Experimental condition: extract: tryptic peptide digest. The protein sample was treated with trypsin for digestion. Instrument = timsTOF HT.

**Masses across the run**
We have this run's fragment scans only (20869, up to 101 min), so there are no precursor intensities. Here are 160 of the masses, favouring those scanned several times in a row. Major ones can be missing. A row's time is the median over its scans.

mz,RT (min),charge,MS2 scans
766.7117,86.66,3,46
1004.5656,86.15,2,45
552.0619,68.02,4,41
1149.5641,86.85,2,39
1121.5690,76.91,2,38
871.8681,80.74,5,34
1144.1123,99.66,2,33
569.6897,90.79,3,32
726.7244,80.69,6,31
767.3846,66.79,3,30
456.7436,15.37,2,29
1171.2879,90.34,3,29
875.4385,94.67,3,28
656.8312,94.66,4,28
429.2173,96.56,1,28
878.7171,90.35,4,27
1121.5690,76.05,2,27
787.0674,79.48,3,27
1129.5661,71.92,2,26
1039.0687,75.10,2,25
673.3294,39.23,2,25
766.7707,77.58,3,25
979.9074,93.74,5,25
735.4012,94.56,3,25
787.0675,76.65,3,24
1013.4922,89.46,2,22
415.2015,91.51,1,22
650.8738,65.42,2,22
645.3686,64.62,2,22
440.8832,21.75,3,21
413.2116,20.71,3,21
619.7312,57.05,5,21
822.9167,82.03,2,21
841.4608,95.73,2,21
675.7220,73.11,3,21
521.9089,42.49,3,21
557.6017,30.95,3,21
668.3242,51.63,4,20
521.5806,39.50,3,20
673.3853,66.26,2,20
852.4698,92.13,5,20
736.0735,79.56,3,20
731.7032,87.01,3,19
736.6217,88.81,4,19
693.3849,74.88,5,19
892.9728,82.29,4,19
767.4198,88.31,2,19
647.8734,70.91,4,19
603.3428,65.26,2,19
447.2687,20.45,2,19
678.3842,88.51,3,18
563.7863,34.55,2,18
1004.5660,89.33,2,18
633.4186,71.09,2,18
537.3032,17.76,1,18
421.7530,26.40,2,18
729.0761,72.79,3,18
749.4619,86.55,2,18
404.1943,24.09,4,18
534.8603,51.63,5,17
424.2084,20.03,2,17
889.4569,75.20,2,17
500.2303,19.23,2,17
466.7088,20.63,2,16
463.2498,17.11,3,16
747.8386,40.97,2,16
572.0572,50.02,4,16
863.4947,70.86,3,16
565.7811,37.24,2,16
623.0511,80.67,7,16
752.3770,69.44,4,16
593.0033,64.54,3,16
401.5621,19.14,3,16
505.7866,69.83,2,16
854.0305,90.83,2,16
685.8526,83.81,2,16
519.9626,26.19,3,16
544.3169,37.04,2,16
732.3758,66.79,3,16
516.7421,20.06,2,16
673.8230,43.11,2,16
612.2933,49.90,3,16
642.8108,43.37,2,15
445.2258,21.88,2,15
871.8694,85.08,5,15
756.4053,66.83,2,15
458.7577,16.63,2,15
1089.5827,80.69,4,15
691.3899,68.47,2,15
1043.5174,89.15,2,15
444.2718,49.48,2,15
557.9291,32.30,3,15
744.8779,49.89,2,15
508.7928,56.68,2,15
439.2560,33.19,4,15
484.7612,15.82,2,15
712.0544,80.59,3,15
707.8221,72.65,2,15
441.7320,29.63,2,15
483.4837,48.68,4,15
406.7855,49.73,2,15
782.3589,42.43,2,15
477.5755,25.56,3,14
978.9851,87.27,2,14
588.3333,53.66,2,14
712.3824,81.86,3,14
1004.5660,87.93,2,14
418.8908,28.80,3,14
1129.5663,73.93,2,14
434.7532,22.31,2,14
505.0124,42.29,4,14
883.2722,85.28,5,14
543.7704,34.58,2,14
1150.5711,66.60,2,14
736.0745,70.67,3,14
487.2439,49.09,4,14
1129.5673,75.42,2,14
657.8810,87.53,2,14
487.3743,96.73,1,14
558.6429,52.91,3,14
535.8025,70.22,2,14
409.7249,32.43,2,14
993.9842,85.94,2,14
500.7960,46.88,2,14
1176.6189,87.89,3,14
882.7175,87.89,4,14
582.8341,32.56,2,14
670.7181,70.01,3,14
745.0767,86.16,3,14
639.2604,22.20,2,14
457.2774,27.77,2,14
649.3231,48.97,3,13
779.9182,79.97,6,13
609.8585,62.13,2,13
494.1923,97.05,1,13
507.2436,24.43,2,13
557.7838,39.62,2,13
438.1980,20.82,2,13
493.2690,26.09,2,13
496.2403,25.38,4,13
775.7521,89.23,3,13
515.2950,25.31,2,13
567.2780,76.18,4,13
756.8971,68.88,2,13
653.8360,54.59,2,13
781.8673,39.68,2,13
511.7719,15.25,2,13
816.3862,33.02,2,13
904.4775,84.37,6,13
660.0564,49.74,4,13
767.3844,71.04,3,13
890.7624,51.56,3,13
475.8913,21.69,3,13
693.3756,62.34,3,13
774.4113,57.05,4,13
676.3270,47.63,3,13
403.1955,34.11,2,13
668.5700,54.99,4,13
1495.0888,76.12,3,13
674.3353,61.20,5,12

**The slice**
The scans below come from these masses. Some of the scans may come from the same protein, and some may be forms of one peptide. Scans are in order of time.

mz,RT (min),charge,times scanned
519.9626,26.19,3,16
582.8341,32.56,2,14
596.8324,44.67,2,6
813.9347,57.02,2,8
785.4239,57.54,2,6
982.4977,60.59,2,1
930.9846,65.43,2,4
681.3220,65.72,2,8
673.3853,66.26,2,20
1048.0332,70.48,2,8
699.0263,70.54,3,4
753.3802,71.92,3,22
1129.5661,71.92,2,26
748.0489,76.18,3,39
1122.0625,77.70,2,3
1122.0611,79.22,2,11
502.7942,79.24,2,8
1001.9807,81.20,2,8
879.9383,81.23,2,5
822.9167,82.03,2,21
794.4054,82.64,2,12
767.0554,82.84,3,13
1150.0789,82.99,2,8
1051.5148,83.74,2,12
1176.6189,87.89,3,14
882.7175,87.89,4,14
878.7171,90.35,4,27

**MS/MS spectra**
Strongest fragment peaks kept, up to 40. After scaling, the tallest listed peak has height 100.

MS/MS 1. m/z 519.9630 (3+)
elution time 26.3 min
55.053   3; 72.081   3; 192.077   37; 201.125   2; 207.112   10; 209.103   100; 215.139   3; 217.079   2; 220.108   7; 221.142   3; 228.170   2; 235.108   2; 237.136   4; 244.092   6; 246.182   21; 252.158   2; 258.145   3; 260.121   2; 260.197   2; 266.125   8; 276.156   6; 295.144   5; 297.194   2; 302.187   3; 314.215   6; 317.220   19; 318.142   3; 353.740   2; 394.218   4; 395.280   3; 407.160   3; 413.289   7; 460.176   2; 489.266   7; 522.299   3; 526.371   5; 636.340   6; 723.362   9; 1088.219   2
Interpretation: AHGKKVLTSFGDAVK
Conf.: confident
Alternatives: none
From: Hemoglobin beta A subunit (HBB, C7EM11) (or a close relative)
Annotated peaks: imm V = 72.081; internal SF-CO = 207.112; b2 = 209.103; internal LT = 215.139; y2-H2O = 228.170; internal SF = 235.108; internal GDA = 244.092; y2 = 246.182; b3 = 266.125; b6-H2O 2+ = 302.187; y3 = 317.220; b4 = 394.218; internal GKKV = 413.289; y5 = 489.266; y6 = 636.340; y7 = 723.362

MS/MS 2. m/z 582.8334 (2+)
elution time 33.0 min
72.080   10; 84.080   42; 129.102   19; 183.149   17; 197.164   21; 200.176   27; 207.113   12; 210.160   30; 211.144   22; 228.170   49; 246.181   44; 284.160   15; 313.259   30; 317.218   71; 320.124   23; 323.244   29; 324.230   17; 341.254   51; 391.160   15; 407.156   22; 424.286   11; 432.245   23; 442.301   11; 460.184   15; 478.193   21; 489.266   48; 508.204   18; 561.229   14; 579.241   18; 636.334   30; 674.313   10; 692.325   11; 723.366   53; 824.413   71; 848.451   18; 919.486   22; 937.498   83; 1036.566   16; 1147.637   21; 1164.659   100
Relative to scan 1, this peptide measures about 393.21 Da lighter. Shared peaks include scan 1's y2, y3, y5, y6 and y7.
Interpretation: KVLTSFGDAVK
Conf.: confident
Alternatives: none
From: Hemoglobin beta A subunit (HBB, C7EM11) (or a close relative)
Annotated peaks: imm V = 72.080; imm K-NH3 = 84.080; y1-H2O = 129.102; a2 = 200.176; b2-H2O = 210.160; b2-NH3 = 211.144; b2 = 228.170; y2 = 246.181; a3 = 313.259; y3 = 317.218; internal FGD = 320.124; b3-H2O = 323.244; b3-NH3 = 324.230; b3 = 341.254; internal FGDA = 391.160; internal SFGD = 407.156; b4-H2O = 424.286; y4 = 432.245; b4 = 442.301; y5 = 489.266; y6 = 636.334; y7 = 723.366; y8 = 824.413; b8 = 848.451; b9 = 919.486; y9 = 937.498; y10 = 1036.566; p = 1164.659

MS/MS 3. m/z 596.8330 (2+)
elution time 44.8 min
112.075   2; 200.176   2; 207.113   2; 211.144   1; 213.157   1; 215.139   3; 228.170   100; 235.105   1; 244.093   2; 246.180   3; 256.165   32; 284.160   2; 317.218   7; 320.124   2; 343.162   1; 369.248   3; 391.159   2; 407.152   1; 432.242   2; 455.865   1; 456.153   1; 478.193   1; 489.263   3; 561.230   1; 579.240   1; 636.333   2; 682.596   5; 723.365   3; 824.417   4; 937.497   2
Compared with scan 2, the neutral mass is about 28.00 Da heavier. Recurring here: scan 2's y2, y3, y4, y5, y6, y7, y8 and y9. Moved by the same mass: that scan's b2 to 256.165, b3 to 369.248.
Interpretation: [+27.9949]-KVLTSFGDAVK
Conf.: leaning
Alternatives: K[+27.9949]VLTSFGDAVK - doubtful
Same sequence; the site is what is uncertain.
From: Hemoglobin beta A subunit (HBB, C7EM11) (or a close relative)
Annotated peaks for the leading candidate: internal SF-CO = 207.113; internal VL = 213.157; internal LT = 215.139; a2 = 228.170; internal SF = 235.105; internal GDA = 244.093; y2 = 246.180; b2 = 256.165; y3 = 317.218; internal FGD = 320.124; internal GDAV = 343.162; b3 = 369.248; internal FGDA = 391.159; internal SFGD = 407.152; y4 = 432.242; y5 = 489.263; y6 = 636.333; y7 = 723.365; y8 = 824.417; y9 = 937.497

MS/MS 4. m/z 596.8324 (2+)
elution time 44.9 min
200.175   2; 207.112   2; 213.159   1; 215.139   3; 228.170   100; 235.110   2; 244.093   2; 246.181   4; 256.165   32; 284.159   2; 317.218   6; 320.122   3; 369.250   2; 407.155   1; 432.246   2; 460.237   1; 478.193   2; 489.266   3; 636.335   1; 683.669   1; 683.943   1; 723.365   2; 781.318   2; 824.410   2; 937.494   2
Interpretation: [+27.9949]-KVLTSFGDAVK
Conf.: tentative
Alternatives: K[+27.9949]VLTSFGDAVK - tentative
Same sequence; the site is what is uncertain.
From: Hemoglobin beta A subunit (HBB, C7EM11) (or a close relative)
Annotated peaks for the leading candidate: internal SF-CO = 207.112; internal VL = 213.159; internal LT = 215.139; a2 = 228.170; internal SF = 235.110; internal GDA = 244.093; y2 = 246.181; b2 = 256.165; y3 = 317.218; internal FGD = 320.122; b3 = 369.250; internal SFGD = 407.155; y4 = 432.246; y5 = 489.266; y6 = 636.335; y7 = 723.365; y8 = 824.410; y9 = 937.494

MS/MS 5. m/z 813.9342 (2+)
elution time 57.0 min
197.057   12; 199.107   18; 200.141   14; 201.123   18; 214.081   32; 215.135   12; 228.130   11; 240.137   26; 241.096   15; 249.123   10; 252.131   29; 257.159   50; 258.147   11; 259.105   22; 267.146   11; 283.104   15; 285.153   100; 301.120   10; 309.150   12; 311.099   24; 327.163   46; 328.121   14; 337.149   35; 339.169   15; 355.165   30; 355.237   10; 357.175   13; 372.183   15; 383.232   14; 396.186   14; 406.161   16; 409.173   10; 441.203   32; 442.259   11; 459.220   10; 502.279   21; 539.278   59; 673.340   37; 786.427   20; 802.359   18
Interpretation: GNLSSPTAILGNPMVR
Conf.: leaning
Alternatives: none
From: Hemoglobin beta A subunit (HBB, C7EM11) (or a close relative), if the peptide is right
Annotated peaks: a3 = 257.159; b3-H2O = 267.146; b3 = 285.153; b4-NH3 = 355.165; internal SPTA = 357.175; b4 = 372.183; b5-H2O = 441.203; b5 = 459.220; y4 = 502.279; y6 = 673.340; y7 = 786.427

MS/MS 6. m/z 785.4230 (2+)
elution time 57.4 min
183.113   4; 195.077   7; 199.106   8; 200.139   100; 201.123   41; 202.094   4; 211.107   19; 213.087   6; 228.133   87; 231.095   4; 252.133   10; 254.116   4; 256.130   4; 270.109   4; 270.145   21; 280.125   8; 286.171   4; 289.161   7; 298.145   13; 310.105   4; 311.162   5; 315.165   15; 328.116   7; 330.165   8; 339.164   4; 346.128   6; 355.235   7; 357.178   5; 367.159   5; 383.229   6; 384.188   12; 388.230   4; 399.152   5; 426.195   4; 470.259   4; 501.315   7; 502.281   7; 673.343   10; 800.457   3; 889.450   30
Interpretation: NLSSPTAILGNPMVR
Conf.: doubtful
Alternatives: none
From: Hemoglobin beta A subunit (HBB, C7EM11) (or a close relative), if the peptide is right
Annotated peaks: internal LS-H2O = 183.113; internal PT = 199.106; a2 = 200.139; internal LS = 201.123; b2-NH3 = 211.107; b2 = 228.133; internal PTA-H2O = 252.133; internal PTA = 270.145; b3-NH3 = 298.145; b3 = 315.165; internal AILG = 355.235; internal SPTA = 357.178; internal PTAI = 383.229; b4-H2O = 384.188; y4 = 502.281; y6 = 673.343

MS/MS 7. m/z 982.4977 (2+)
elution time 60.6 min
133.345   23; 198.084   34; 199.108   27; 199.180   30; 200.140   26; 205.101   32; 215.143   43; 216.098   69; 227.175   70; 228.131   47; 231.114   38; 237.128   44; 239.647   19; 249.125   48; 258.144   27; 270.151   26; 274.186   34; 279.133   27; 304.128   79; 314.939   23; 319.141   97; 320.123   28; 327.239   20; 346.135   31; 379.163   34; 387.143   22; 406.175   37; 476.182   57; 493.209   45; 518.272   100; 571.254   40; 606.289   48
Interpretation: SSFGNLSSPTAILGNPM[+15.9949]VR
Conf.: doubtful
Alternatives: SSFGNLSSPTAILGNP[+15.9949]MVR - doubtful
Same sequence; the site is what is uncertain.
From: Hemoglobin beta A subunit (HBB, C7EM11) (or a close relative), if the peptide is right
Annotated peaks for the leading candidate: y2 = 274.186; b3-H2O = 304.128; internal FGN = 319.141; b4 = 379.163; internal SFGN = 406.175; b5-NH3 = 476.182; b5 = 493.209; y4 = 518.272; b6 = 606.289

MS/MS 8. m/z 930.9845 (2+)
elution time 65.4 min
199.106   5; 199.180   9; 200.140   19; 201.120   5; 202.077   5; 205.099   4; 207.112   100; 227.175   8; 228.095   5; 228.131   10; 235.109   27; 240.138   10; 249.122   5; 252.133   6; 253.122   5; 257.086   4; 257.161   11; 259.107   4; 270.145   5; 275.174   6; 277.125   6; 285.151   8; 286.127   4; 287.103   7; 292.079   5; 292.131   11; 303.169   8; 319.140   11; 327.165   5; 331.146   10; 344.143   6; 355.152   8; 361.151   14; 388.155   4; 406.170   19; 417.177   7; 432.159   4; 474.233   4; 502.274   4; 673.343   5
Interpretation: SFGNLSSPTAILGNPMVR
Conf.: tentative
Alternatives: none
From: Hemoglobin beta A subunit (HBB, C7EM11) (or a close relative), if the peptide is right
Annotated peaks: internal PT = 199.106; internal IL-CO = 199.180; internal FG = 205.099; a2 = 207.112; internal IL = 227.175; b2 = 235.109; internal PTA-H2O = 252.133; y2-NH3 = 257.161; internal PTA = 270.145; b3 = 292.131; internal FGN = 319.140; b4-H2O = 388.155; b4 = 406.170; y4 = 502.274; y6 = 673.343

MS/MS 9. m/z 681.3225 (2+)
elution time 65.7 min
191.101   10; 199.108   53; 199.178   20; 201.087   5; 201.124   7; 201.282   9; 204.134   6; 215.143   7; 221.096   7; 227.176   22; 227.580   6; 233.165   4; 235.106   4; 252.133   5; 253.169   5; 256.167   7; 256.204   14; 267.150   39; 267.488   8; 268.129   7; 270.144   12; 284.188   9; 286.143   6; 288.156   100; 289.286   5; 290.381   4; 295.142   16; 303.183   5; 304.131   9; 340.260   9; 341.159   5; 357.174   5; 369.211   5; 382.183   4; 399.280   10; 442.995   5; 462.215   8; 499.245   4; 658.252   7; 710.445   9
Interpretation: FFSSFGNLSSPTA
Conf.: leaning
Alternatives: none
From: Hemoglobin beta A subunit (HBB, C7EM11) (or a close relative), if the peptide is right
Annotated peaks: y2 = 191.101; internal PT = 199.108; internal FS = 235.106; a2 = 267.150; y3-H2O = 270.144; y3 = 288.156; b2 = 295.142; y4-H2O = 357.174; y5 = 462.215

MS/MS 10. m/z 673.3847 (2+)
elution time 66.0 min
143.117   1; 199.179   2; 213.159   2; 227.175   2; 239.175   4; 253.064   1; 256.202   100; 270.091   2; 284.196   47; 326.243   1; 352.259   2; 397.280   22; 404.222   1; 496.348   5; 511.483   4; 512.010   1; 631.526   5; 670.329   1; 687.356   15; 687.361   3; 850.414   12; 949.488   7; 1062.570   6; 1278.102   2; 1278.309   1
Interpretation: [+57.0215]-LLIVYPWTQR
Conf.: leaning
Alternatives: none
From: Hemoglobin beta A subunit (HBB, C7EM11) (or a close relative), if the peptide is right
Annotated peaks: a1 = 143.117; internal LI-CO = 199.179; internal IV = 213.159; internal LI = 227.175; a2 = 256.202; b2 = 284.196; internal LIV = 326.243; b3 = 397.280; y3 = 404.222; b4 = 496.348; y5-NH3 = 670.329; y5 = 687.356; y6 = 850.414; y7 = 949.488; y8 = 1062.570

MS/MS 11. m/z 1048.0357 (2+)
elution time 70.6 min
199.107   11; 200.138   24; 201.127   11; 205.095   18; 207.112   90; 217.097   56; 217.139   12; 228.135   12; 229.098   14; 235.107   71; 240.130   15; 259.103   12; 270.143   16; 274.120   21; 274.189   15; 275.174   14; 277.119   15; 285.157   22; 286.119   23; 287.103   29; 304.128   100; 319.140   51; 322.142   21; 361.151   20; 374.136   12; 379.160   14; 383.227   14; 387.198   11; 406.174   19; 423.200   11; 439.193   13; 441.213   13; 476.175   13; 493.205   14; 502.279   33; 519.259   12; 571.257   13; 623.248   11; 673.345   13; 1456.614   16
Interpretation: FSSFGNLSSPTAILGNPMVR
Conf.: leaning
Alternatives: none
From: Hemoglobin beta A subunit (HBB, C7EM11) (or a close relative), if the peptide is right
Annotated peaks: internal PT = 199.107; internal NL-CO = 200.138; a2 = 207.112; b2-H2O = 217.097; internal NL = 228.135; internal PM = 229.098; b2 = 235.107; internal PTA = 270.143; y2 = 274.189; internal GNL = 285.157; b3-H2O = 304.128; internal FGN = 319.140; b3 = 322.142; internal SSFG = 379.160; internal PTAI = 383.227; internal SFGN = 406.174; y4 = 502.279; b6-NH3 = 623.248; y6 = 673.345

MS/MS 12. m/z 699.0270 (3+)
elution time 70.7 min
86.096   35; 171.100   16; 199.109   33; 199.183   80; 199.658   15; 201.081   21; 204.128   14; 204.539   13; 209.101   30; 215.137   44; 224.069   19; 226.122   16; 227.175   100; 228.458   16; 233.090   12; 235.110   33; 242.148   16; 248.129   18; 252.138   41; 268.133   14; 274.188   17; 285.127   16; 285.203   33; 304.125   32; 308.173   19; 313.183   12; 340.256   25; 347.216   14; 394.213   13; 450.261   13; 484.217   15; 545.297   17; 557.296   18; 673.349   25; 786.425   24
Interpretation: FSSFGNLSSPTAILGNPMVR
Conf.: leaning
Alternatives: none
From: Hemoglobin beta A subunit (HBB, C7EM11) (or a close relative), if the peptide is right
Annotated peaks: imm L/I = 86.096; b2 = 235.110; y2 = 274.188; b3-H2O = 304.125; y8 2+ = 450.261; y6 = 673.349; y7 = 786.425

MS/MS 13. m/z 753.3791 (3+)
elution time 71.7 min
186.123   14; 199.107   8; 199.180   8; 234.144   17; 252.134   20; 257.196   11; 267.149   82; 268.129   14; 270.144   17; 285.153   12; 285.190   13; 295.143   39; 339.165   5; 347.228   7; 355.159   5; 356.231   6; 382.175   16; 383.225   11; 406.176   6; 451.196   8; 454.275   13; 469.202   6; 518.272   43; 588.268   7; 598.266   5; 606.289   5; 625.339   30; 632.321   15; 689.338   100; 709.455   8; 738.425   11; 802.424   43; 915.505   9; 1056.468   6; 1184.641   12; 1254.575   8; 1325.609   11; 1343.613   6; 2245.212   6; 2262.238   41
Interpretation: FFSSFGNLSSPTAILGNPM[+15.9949]VR
Conf.: fairly confident
Alternatives: none
From: Hemoglobin beta A subunit (HBB, C7EM11) (or a close relative)
Annotated peaks: internal PT = 199.107; internal PTA-H2O = 252.134; a2 = 267.149; internal PTA = 270.144; internal GNL = 285.153; b2 = 295.143; b3 = 382.175; internal PTAI = 383.225; b4-H2O = 451.196; y4-CH4SO = 454.275; b4 = 469.202; y4 = 518.272; b5-H2O = 598.266; y6-CH4SO = 625.339; y5 = 632.321; y6 = 689.338; y7-CH4SO = 738.425; y7 = 802.424; y8 = 915.505; b10-H2O = 1056.468; y11 = 1184.641; b12-H2O = 1254.575; b13-H2O = 1325.609; b13 = 1343.613

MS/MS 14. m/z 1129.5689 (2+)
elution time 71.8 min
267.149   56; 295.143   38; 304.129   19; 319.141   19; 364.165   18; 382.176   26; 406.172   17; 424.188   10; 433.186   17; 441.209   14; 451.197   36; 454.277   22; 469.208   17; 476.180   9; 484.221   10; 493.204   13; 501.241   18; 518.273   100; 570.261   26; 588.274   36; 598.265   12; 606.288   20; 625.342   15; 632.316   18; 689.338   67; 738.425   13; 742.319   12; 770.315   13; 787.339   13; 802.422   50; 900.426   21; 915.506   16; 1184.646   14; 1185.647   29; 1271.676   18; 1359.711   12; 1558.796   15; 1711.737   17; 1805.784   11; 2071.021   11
The same neutral mass as scan 13, at another charge and at about the same time. The peaks in common include that scan's b3, b4, y4, y5, y6, y7, y8 and y11.
Interpretation: FFSSFGNLSSPTAILGNPM[+15.9949]VR
Conf.: confident
Alternatives: none
From: Hemoglobin beta A subunit (HBB, C7EM11) (or a close relative)
Annotated peaks: a2 = 267.149; b2 = 295.143; internal FGN = 319.141; b3-H2O = 364.165; b3 = 382.176; internal SFGN = 406.172; a4 = 441.209; b4-H2O = 451.197; y4-CH4SO = 454.277; b4 = 469.208; y4 = 518.273; b5-H2O = 598.265; y6-CH4SO = 625.342; y5 = 632.316; y6 = 689.338; y7-CH4SO = 738.425; b7-NH3 = 770.315; b7 = 787.339; y7 = 802.422; b8 = 900.426; y8 = 915.506; y11 = 1184.646; y12 = 1271.676

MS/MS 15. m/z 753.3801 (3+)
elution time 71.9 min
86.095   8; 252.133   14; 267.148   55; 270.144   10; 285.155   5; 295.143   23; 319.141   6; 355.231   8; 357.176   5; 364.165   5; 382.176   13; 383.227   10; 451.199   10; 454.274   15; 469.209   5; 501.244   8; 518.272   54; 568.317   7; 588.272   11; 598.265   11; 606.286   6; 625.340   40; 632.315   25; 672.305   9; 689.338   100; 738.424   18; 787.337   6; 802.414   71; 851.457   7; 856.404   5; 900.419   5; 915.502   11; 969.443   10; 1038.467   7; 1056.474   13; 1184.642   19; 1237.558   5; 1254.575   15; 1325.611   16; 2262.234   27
The same precursor as scan 13 and at about the same time. Shared peaks include scan 13's b3, b4, y4, y5, y6, y7, y8 and y11.
Interpretation: FFSSFGNLSSPTAILGNPM[+15.9949]VR
Conf.: confident
Alternatives: none
From: Hemoglobin beta A subunit (HBB, C7EM11) (or a close relative)
Annotated peaks: imm L/I = 86.095; internal PTA-H2O = 252.133; a2 = 267.148; internal PTA = 270.144; internal GNL = 285.155; b2 = 295.143; internal FGN = 319.141; internal AILG = 355.231; internal SPTA = 357.176; b3-H2O = 364.165; b3 = 382.176; internal PTAI = 383.227; b4-H2O = 451.199; y4-CH4SO = 454.274; b4 = 469.209; y4-NH3 = 501.244; y4 = 518.272; y5-CH4SO = 568.317; b5-H2O = 598.265; y6-CH4SO = 625.340; y5 = 632.315; y6-NH3 = 672.305; y6 = 689.338; y7-CH4SO = 738.424; b7 = 787.337; y7 = 802.414; b8 = 900.419; y8 = 915.502; b9-H2O = 969.443; b10-H2O = 1056.474; y11 = 1184.642; b12-H2O = 1254.575; b13-H2O = 1325.611

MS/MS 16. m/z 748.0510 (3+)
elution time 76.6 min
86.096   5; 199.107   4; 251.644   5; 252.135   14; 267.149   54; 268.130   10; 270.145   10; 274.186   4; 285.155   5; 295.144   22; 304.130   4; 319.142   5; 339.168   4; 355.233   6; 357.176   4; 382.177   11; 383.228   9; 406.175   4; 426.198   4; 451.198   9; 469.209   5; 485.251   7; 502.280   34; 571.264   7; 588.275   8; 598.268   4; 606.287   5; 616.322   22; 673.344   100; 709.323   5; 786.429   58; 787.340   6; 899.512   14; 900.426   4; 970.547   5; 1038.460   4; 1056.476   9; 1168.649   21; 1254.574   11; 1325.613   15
Against scan 13, the neutral mass is about 15.98 Da lighter. Shared peaks include scan 13's b2, b3 and b4. Shifted by that mass: that scan's y4 to 502.280, y5 to 616.322, y6 to 673.344, y7 to 786.429, y8 to 899.512.
Interpretation: FFSSFGNLSSPTAILGNPMVR
Conf.: confident
Alternatives: none
From: Hemoglobin beta A subunit (HBB, C7EM11) (or a close relative)
Annotated peaks: imm L/I = 86.096; internal PT = 199.107; y4 2+ = 251.644; internal PTA-H2O = 252.135; a2 = 267.149; internal PTA = 270.145; y2 = 274.186; internal GNL = 285.155; b2 = 295.144; internal FGN = 319.142; internal AILG = 355.233; internal SPTA = 357.176; b3 = 382.177; internal PTAI = 383.228; internal SFGN = 406.175; b4-H2O = 451.198; b4 = 469.209; y4-NH3 = 485.251; y4 = 502.280; b5-H2O = 598.268; y5 = 616.322; y6 = 673.344; y7 = 786.429; b7 = 787.340; y8 = 899.512; b8 = 900.426; y9 = 970.547; b10-H2O = 1056.476; y11 = 1168.649; b12-H2O = 1254.574; b13-H2O = 1325.613

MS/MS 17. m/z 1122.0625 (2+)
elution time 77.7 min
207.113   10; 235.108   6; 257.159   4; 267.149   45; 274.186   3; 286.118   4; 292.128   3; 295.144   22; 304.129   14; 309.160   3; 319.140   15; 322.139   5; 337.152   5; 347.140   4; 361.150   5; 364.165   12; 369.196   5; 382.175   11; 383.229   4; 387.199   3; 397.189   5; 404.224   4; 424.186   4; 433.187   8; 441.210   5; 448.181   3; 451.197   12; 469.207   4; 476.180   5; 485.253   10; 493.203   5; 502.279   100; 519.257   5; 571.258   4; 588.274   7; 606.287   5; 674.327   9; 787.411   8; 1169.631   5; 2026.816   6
Against scan 16, the neutral mass is about 0.98 Da heavier. Recurring here: scan 16's b2, b3, b4, y2 and y4. Shifted by that mass: scan 16's y6 to 674.327, y7 to 787.411, y11 to 1169.631.
Interpretation: FFSSFGNLSSPTAILGN[+0.9840]PMVR
Conf.: fairly confident
Alternatives: none
From: Hemoglobin beta A subunit (HBB, C7EM11) (or a close relative)
Annotated peaks: internal FS-CO = 207.113; internal FS = 235.108; y2-NH3 = 257.159; a2 = 267.149; y2 = 274.186; internal SFG = 292.128; b2 = 295.144; internal FSS-H2O = 304.129; internal FGN = 319.140; internal FSS = 322.139; b3-H2O = 364.165; b3 = 382.175; internal PTAI = 383.229; a4 = 441.210; b4-H2O = 451.197; b4 = 469.207; y4-NH3 = 485.253; y4 = 502.279; y6 = 674.327; y7 = 787.411; y11 = 1169.631

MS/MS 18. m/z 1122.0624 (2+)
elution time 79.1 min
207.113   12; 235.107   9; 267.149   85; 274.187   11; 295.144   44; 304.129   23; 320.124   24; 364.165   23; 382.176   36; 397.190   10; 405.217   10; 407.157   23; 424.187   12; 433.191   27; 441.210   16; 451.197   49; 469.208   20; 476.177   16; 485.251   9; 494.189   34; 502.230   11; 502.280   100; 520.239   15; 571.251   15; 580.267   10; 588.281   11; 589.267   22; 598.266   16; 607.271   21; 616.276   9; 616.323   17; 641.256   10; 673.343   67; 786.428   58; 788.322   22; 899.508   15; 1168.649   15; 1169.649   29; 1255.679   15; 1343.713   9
The same precursor as scan 17. A modification may sit on another residue here, which would move the fragments between the two sites. Shared peaks include that scan's b2, b3, b4, y2 and y4.
Interpretation: FFSSFGN[+0.9840]LSSPTAILGNPMVR
Conf.: confident
Alternatives: none
From: Hemoglobin beta A subunit (HBB, C7EM11) (or a close relative)
Annotated peaks: internal FS-CO = 207.113; internal FS = 235.107; a2 = 267.149; y2 = 274.187; b2 = 295.144; internal FGN[+0.9840] = 320.124; b3-H2O = 364.165; b3 = 382.176; internal SFGN[+0.9840] = 407.157; a4 = 441.210; b4-H2O = 451.197; b4 = 469.208; y4-NH3 = 485.251; y4 = 502.280; a5 = 588.281; b5-H2O = 598.266; b5 = 616.276; y5 = 616.323; y6 = 673.343; y7 = 786.428; b7 = 788.322; y8 = 899.508; y11 = 1168.649; y12 = 1255.679

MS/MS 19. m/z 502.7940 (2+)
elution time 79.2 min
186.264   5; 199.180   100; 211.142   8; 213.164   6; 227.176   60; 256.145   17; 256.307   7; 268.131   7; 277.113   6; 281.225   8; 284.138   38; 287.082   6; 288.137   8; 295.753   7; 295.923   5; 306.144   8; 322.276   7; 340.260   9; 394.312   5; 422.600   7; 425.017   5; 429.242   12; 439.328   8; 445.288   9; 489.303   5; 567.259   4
Interpretation: LLIVYPWT
Conf.: fairly confident
Alternatives: none
From: Hemoglobin beta A subunit (HBB, C7EM11) (or a close relative)
Annotated peaks: a2 = 199.180; b2 = 227.176; internal PW-CO = 256.145; internal PW = 284.138; y2-H2O = 288.137; y2 = 306.144; b3 = 340.260; b4 = 439.328

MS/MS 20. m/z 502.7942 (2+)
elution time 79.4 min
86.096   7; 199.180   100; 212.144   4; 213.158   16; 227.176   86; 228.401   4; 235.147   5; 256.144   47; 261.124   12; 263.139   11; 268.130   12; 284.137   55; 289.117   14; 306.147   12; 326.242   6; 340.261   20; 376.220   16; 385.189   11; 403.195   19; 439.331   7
Same precursor as scan 19 and at about the same time. Recurring here: that scan's b2, b3, b4 and y2.
Interpretation: LLIVYPWT
Conf.: confident
Alternatives: none
From: Hemoglobin beta A subunit (HBB, C7EM11) (or a close relative)
Annotated peaks: imm L/I = 86.096; a2 = 199.180; b2 = 227.176; internal VY-CO = 235.147; internal YP = 261.124; internal VY = 263.139; y2 = 306.147; internal LIV = 326.242; b3 = 340.261; y3-H2O = 385.189; y3 = 403.195; b4 = 439.331

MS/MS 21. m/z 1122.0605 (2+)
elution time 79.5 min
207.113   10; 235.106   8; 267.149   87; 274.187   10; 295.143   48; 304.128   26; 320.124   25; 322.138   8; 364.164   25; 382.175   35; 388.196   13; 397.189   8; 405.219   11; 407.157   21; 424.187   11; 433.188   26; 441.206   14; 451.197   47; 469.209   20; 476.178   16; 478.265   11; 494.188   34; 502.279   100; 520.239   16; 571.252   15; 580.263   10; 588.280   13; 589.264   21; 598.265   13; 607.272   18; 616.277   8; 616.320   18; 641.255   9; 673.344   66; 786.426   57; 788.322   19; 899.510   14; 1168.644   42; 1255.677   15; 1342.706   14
The same precursor as scan 18 and at about the same time. Shared peaks include that scan's y2, y4, y5, y6, y7, y8, y11 and y12.
Interpretation: FFSSFGN[+0.9840]LSSPTAILGNPMVR
Conf.: confident
Alternatives: none
From: Hemoglobin beta A subunit (HBB, C7EM11) (or a close relative)
Annotated peaks: internal FS-CO = 207.113; internal FS = 235.106; a2 = 267.149; y2 = 274.187; b2 = 295.143; internal FSS-H2O = 304.128; internal FGN[+0.9840] = 320.124; internal FSS = 322.138; b3-H2O = 364.164; b3 = 382.175; y3-NH3 = 388.196; internal SFGN[+0.9840] = 407.157; b4-H2O = 451.197; b4 = 469.209; y4 = 502.279; a5 = 588.280; b5-H2O = 598.265; b5 = 616.277; y5 = 616.320; y6 = 673.344; y7 = 786.426; b7 = 788.322; y8 = 899.510; y11 = 1168.644; y12 = 1255.677; y13 = 1342.706

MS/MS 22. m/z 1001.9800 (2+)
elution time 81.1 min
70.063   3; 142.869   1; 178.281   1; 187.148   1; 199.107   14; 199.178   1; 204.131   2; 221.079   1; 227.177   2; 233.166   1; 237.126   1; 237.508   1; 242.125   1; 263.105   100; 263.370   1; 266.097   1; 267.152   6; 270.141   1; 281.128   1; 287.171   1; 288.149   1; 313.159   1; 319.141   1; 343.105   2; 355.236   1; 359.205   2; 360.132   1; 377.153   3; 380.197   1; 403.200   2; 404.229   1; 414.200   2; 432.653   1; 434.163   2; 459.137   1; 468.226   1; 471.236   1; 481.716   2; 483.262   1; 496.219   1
Interpretation: unidentified

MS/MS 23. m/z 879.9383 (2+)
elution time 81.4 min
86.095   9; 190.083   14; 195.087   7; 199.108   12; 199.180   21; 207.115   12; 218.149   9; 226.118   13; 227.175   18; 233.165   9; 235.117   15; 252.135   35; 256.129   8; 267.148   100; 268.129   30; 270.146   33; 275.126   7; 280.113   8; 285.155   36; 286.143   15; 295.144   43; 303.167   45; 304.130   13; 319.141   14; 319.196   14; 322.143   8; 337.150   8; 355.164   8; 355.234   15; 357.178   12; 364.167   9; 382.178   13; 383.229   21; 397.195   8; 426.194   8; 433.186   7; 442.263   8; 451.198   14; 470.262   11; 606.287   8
Relative to scan 16, this peptide measures about 483.27 Da lighter. Recurring here: that scan's b2 and b3. Shifted by that mass: that scan's y7 to 303.167 (y3 here).
Interpretation: FFSSFGNLSSPTAILGN
Conf.: leaning
Alternatives: none
From: Hemoglobin beta A subunit (HBB, C7EM11) (or a close relative), if the peptide is right
Annotated peaks: imm L/I = 86.095; y2 = 190.083; internal PTA-H2O = 252.135; a2 = 267.148; internal PTA = 270.146; y3-H2O = 285.155; y3-NH3 = 286.143; b2 = 295.144; y3 = 303.167; internal FGN = 319.141; internal AILG = 355.234; internal SPTA = 357.178; b3-H2O = 364.167; b3 = 382.178; internal PTAI = 383.229; b4-H2O = 451.198; y5-NH3 = 470.262

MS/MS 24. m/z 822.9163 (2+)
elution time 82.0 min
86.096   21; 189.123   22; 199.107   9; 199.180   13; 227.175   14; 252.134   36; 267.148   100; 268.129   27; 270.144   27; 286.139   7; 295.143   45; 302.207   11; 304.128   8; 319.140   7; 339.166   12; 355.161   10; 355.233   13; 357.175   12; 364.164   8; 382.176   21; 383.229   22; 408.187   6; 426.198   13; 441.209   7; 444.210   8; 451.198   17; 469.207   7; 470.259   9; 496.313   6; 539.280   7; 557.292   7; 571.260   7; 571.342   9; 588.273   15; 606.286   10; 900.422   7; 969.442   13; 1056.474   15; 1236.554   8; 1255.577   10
Compared with scan 16, this peptide measures about 597.31 Da lighter. The peaks in common include that scan's b2, b3, b4 and b8. Moved by the same mass: scan 16's y8 to 302.207 (y3 here), y11 to 571.342 (y6 here).
Interpretation: FFSSFGNLSSPTAILG
Conf.: fairly confident
Alternatives: none
From: Hemoglobin beta A subunit (HBB, C7EM11) (or a close relative)
Annotated peaks: imm L/I = 86.096; y2 = 189.123; internal PT = 199.107; internal IL-CO = 199.180; internal IL = 227.175; internal PTA-H2O = 252.134; a2 = 267.148; internal SPT-H2O = 268.129; internal PTA = 270.144; internal SPT = 286.139; b2 = 295.143; y3 = 302.207; internal FGN = 319.140; y4-H2O = 355.233; internal SPTA = 357.175; b3-H2O = 364.164; b3 = 382.176; internal PTAI = 383.229; a4 = 441.209; b4-H2O = 451.198; b4 = 469.207; internal PTAIL = 496.313; y6 = 571.342; b8 = 900.422; b9-H2O = 969.442; b10-H2O = 1056.474

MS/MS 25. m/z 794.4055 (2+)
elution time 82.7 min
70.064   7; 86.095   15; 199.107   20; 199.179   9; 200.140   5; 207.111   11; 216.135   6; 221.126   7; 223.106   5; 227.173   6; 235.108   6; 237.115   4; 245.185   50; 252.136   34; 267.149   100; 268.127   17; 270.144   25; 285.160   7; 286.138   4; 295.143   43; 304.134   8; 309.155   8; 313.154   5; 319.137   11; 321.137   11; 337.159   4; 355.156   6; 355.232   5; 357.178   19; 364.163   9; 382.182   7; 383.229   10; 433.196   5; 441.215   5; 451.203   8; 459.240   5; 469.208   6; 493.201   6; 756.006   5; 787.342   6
Against scan 24, this peptide measures about 57.02 Da lighter. The peaks in common include that scan's b2, b3 and b4. Shifted by that mass: scan 24's y3 to 245.185 (y2 here).
Interpretation: FFSSFGNLSSPTAIL
Conf.: leaning
Alternatives: none
From: Hemoglobin beta A subunit (HBB, C7EM11) (or a close relative), if the peptide is right
Annotated peaks: imm P = 70.064; imm L/I = 86.095; internal PT = 199.107; internal FS-CO = 207.111; internal FS = 235.108; y2 = 245.185; internal PTA-H2O = 252.136; a2 = 267.149; internal PTA = 270.144; internal SPT = 286.138; b2 = 295.143; internal FGN = 319.137; internal SPTA = 357.178; b3-H2O = 364.163; b3 = 382.182; internal PTAI = 383.229; a4 = 441.215; b4-H2O = 451.203; b4 = 469.208; b7 = 787.342

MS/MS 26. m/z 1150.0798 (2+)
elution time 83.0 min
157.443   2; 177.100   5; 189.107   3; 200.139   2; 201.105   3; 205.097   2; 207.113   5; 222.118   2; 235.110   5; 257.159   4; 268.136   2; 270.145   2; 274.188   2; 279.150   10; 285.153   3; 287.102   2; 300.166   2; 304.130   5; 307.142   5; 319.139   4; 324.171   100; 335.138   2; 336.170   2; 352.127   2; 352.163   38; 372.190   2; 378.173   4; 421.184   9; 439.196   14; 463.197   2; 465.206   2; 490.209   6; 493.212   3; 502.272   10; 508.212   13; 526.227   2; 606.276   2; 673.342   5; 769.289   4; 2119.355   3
Interpretation: [+57.0215]-FFSSFGNLSSPTAILGNPMVR
Conf.: tentative
Alternatives: none
From: Hemoglobin beta A subunit (HBB, C7EM11) (or a close relative), if the peptide is right
Annotated peaks: a1 = 177.100; b1 = 205.097; y2-NH3 = 257.159; internal PTA = 270.145; y2 = 274.188; internal GNL = 285.153; internal FGN = 319.139; a2 = 324.171; b2 = 352.163; b3-H2O = 421.184; b3 = 439.196; b4-H2O = 508.212; b4 = 526.227; y6 = 673.342

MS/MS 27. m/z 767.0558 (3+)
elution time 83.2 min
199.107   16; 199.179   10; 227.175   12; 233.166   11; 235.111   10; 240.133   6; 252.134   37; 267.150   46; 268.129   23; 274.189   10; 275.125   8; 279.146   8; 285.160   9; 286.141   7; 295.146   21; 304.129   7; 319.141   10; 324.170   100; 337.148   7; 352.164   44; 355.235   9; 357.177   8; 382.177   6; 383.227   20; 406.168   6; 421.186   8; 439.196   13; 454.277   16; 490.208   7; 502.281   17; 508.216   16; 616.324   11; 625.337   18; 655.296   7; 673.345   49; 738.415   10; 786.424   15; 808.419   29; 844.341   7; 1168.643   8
Interpretation: [+57.0215]-FFSSFGNLSSPTAILGNPMVR
Conf.: tentative
Alternatives: none
From: Hemoglobin beta A subunit (HBB, C7EM11) (or a close relative), if the peptide is right
Annotated peaks: internal PT = 199.107; internal IL-CO = 199.179; internal IL = 227.175; internal SPT-H2O = 268.129; y2 = 274.189; internal SPT = 286.141; internal FGN = 319.141; a2 = 324.170; b2 = 352.164; internal AILG = 355.235; internal SPTA = 357.177; internal PTAI = 383.227; b3-H2O = 421.186; b3 = 439.196; y4 = 502.281; b4-H2O = 508.216; y5 = 616.324; b5-H2O = 655.296; y6 = 673.345; y7 = 786.424; y11 = 1168.643

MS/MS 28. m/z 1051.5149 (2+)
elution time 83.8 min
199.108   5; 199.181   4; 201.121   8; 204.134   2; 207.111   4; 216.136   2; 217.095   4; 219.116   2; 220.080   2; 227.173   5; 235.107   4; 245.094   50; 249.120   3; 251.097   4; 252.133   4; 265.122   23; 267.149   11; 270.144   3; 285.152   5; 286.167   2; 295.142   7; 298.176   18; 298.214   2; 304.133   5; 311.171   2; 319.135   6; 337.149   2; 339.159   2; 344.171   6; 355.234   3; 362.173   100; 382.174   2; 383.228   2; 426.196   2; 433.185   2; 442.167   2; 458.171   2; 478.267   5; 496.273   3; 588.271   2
Interpretation: none found

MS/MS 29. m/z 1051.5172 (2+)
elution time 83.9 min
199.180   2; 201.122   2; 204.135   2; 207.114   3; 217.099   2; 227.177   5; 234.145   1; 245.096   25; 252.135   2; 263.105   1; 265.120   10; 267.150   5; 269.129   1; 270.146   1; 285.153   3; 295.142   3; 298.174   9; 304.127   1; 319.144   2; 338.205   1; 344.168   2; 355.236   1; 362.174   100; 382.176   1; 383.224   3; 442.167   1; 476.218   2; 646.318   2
Against scan 13, this peptide measures about 156.10 Da lighter. Recurring here: scan 13's b2 and b3. Moved by the same mass: scan 13's y4 to 362.174 (y3 here), y5 to 476.218 (y4 here), y7 to 646.318 (y6 here).
Interpretation: FFSSFGNLSSPTAILGNPM[+15.9949]V
Conf.: fairly confident
Alternatives: none
From: Hemoglobin beta A subunit (HBB, C7EM11) (or a close relative)
Annotated peaks: y2-CH4SO = 201.122; internal PM[+15.9949]-CO = 217.099; internal PM[+15.9949] = 245.096; internal PTA-H2O = 252.135; y2 = 265.120; a2 = 267.150; internal PTA = 270.146; internal GNL = 285.153; b2 = 295.142; y3-CH4SO = 298.174; internal AILG = 355.236; y3 = 362.174; b3 = 382.176; y4 = 476.218; y6 = 646.318

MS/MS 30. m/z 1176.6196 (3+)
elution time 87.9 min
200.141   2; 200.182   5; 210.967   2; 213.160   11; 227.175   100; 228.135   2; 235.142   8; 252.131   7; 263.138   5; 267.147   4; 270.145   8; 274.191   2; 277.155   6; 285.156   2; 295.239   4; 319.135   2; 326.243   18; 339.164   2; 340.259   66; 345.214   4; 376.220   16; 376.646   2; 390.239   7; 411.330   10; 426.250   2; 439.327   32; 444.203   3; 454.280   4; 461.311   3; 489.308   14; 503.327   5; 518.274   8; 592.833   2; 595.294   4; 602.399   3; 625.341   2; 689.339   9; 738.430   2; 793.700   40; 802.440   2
Relative to scan 20, the neutral mass is about 2523.26 Da heavier. Recurring here: scan 20's b2, b3 and b4.
Interpretation: LLIVYPWTQRFFSSFGNLSSPTAILGNPM[+15.9949]VR
Conf.: fairly confident
Alternatives: none
From: Hemoglobin beta A subunit (HBB, C7EM11) (or a close relative)
Annotated peaks: internal NL-CO = 200.141; internal IV = 213.160; b2 = 227.175; internal NL = 228.135; internal VY-CO = 235.142; internal VY = 263.138; internal PTA = 270.145; internal GNL = 285.156; internal LIV = 326.243; b3 = 340.259; internal IVY = 376.220; a4 = 411.330; b4 = 439.327; y4-CH4SO = 454.280; internal LIVY = 489.308; y4 = 518.274; y6-CH4SO = 625.341; y6 = 689.339

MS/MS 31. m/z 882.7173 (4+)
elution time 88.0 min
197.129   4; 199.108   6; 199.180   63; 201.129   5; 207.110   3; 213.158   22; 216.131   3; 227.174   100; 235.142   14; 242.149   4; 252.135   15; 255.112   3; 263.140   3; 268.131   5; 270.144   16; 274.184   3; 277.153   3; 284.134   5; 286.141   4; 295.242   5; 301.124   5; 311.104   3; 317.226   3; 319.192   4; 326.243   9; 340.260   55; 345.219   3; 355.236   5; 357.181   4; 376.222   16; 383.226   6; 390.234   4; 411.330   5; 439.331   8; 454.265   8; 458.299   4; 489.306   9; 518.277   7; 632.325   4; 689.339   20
Same neutral mass as scan 30, in a different charge state and at about the same time. Shared peaks include that scan's b2, b3, b4, y4 and y6.
Interpretation: LLIVYPWTQRFFSSFGNLSSPTAILGNPM[+15.9949]VR
Conf.: tentative
Alternatives: none
From: Hemoglobin beta A subunit (HBB, C7EM11) (or a close relative), if the peptide is right
Annotated peaks: internal PT = 199.108; a2 = 199.180; internal IV = 213.158; b2 = 227.174; internal VY-CO = 235.142; internal PTA-H2O = 252.135; internal VY = 263.140; internal SPT-H2O = 268.131; internal PTA = 270.144; y2 = 274.184; internal SPT = 286.141; internal LIV = 326.243; b3 = 340.260; internal AILG = 355.236; internal IVY = 376.222; internal PTAI = 383.226; a4 = 411.330; b4 = 439.331; internal LIVY = 489.306; y4 = 518.277; y5 = 632.325; y6 = 689.339

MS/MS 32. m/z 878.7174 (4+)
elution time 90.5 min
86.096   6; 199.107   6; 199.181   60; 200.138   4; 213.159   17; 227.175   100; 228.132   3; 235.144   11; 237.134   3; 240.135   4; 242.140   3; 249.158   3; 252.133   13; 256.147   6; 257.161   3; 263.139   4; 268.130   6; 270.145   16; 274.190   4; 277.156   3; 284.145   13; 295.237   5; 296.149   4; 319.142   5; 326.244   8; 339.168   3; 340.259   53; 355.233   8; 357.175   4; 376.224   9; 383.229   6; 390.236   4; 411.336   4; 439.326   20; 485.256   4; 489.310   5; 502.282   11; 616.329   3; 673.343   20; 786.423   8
Against scan 30, the neutral mass is about 16.00 Da lighter. The peaks in common include scan 30's b2, b3 and b4. Moved by the same mass: scan 30's y4 to 502.282, y6 to 673.343.
Interpretation: LLIVYPWTQRFFSSFGNLSSPTAILGNPMVR
Conf.: fairly confident
Alternatives: none
From: Hemoglobin beta A subunit (HBB, C7EM11) (or a close relative)
Annotated peaks: imm L/I = 86.096; internal PT = 199.107; a2 = 199.181; internal NL-CO = 200.138; internal IV = 213.159; b2 = 227.175; internal NL = 228.132; internal VY-CO = 235.144; internal PTA-H2O = 252.133; y2-NH3 = 257.161; internal VY = 263.139; internal PTA = 270.145; y2 = 274.190; internal FGN = 319.142; internal LIV = 326.244; b3 = 340.259; internal AILG = 355.233; internal SPTA = 357.175; internal IVY = 376.224; internal PTAI = 383.229; b4 = 439.326; y4-NH3 = 485.256; internal LIVY = 489.310; y4 = 502.282; y5 = 616.329; y6 = 673.343; y7 = 786.423

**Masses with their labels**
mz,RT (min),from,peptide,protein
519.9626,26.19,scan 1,AHGKKVLTSFGDAVK,HBB (or a close relative)
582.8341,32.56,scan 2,KVLTSFGDAVK,HBB (or a close relative)
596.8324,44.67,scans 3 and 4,[+27.9949]-KVLTSFGDAVK (site uncertain),HBB (or a close relative)
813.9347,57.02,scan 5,GNLSSPTAILGNPMVR (uncertain),"HBB (or a close relative), if the peptide is right"
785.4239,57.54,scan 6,NLSSPTAILGNPMVR (only a guess),"HBB (or a close relative), if the peptide is right"
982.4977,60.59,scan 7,SSFGNLSSPTAILGNPM[+15.9949]VR (only a guess),"HBB (or a close relative), if the peptide is right"
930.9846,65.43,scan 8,SFGNLSSPTAILGNPMVR (only a guess),"HBB (or a close relative), if the peptide is right"
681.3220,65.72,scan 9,FFSSFGNLSSPTA (uncertain),"HBB (or a close relative), if the peptide is right"
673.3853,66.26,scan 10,[+57.0215]-LLIVYPWTQR (uncertain),"HBB (or a close relative), if the peptide is right"
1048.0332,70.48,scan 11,FSSFGNLSSPTAILGNPMVR (uncertain),"HBB (or a close relative), if the peptide is right"
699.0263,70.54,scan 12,FSSFGNLSSPTAILGNPMVR (uncertain),"HBB (or a close relative), if the peptide is right"
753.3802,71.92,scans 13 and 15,FFSSFGNLSSPTAILGNPM[+15.9949]VR,HBB (or a close relative)
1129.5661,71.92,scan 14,FFSSFGNLSSPTAILGNPM[+15.9949]VR,HBB (or a close relative)
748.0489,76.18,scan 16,FFSSFGNLSSPTAILGNPMVR,HBB (or a close relative)
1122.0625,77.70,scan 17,FFSSFGNLSSPTAILGN[+0.9840]PMVR,HBB (or a close relative)
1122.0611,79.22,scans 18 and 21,FFSSFGN[+0.9840]LSSPTAILGNPMVR,HBB (or a close relative)
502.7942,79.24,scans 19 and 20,LLIVYPWT,HBB (or a close relative)
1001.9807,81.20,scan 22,unknown,-
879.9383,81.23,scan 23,FFSSFGNLSSPTAILGN (uncertain),"HBB (or a close relative), if the peptide is right"
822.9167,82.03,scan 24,FFSSFGNLSSPTAILG,HBB (or a close relative)
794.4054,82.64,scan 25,FFSSFGNLSSPTAIL (uncertain),"HBB (or a close relative), if the peptide is right"
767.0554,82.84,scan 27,[+57.0215]-FFSSFGNLSSPTAILGNPMVR (only a guess),"HBB (or a close relative), if the peptide is right"
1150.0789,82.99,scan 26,[+57.0215]-FFSSFGNLSSPTAILGNPMVR (only a guess),"HBB (or a close relative), if the peptide is right"
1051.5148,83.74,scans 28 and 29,FFSSFGNLSSPTAILGNPM[+15.9949]V,HBB (or a close relative)
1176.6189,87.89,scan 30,LLIVYPWTQRFFSSFGNLSSPTAILGNPM[+15.9949]VR,HBB (or a close relative)
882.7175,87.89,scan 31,LLIVYPWTQRFFSSFGNLSSPTAILGNPM[+15.9949]VR (uncertain),"HBB (or a close relative), if the peptide is right"
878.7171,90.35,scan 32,LLIVYPWTQRFFSSFGNLSSPTAILGNPMVR,HBB (or a close relative)

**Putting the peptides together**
- Scans 1, 2, 3, 4, 13, 14, 15, 16, 17, 18, 19, 20, 21, 24, 29, 30 and 32: 7 peptides of Hemoglobin beta A subunit (HBB, C7EM11). These scans cover residues 32-77 of its 147 residues. 3 of the peptides could also come from a close relative. Scans 5, 6, 7, 8, 9, 10, 11, 12, 23, 25, 26, 27 and 31 may belong here too.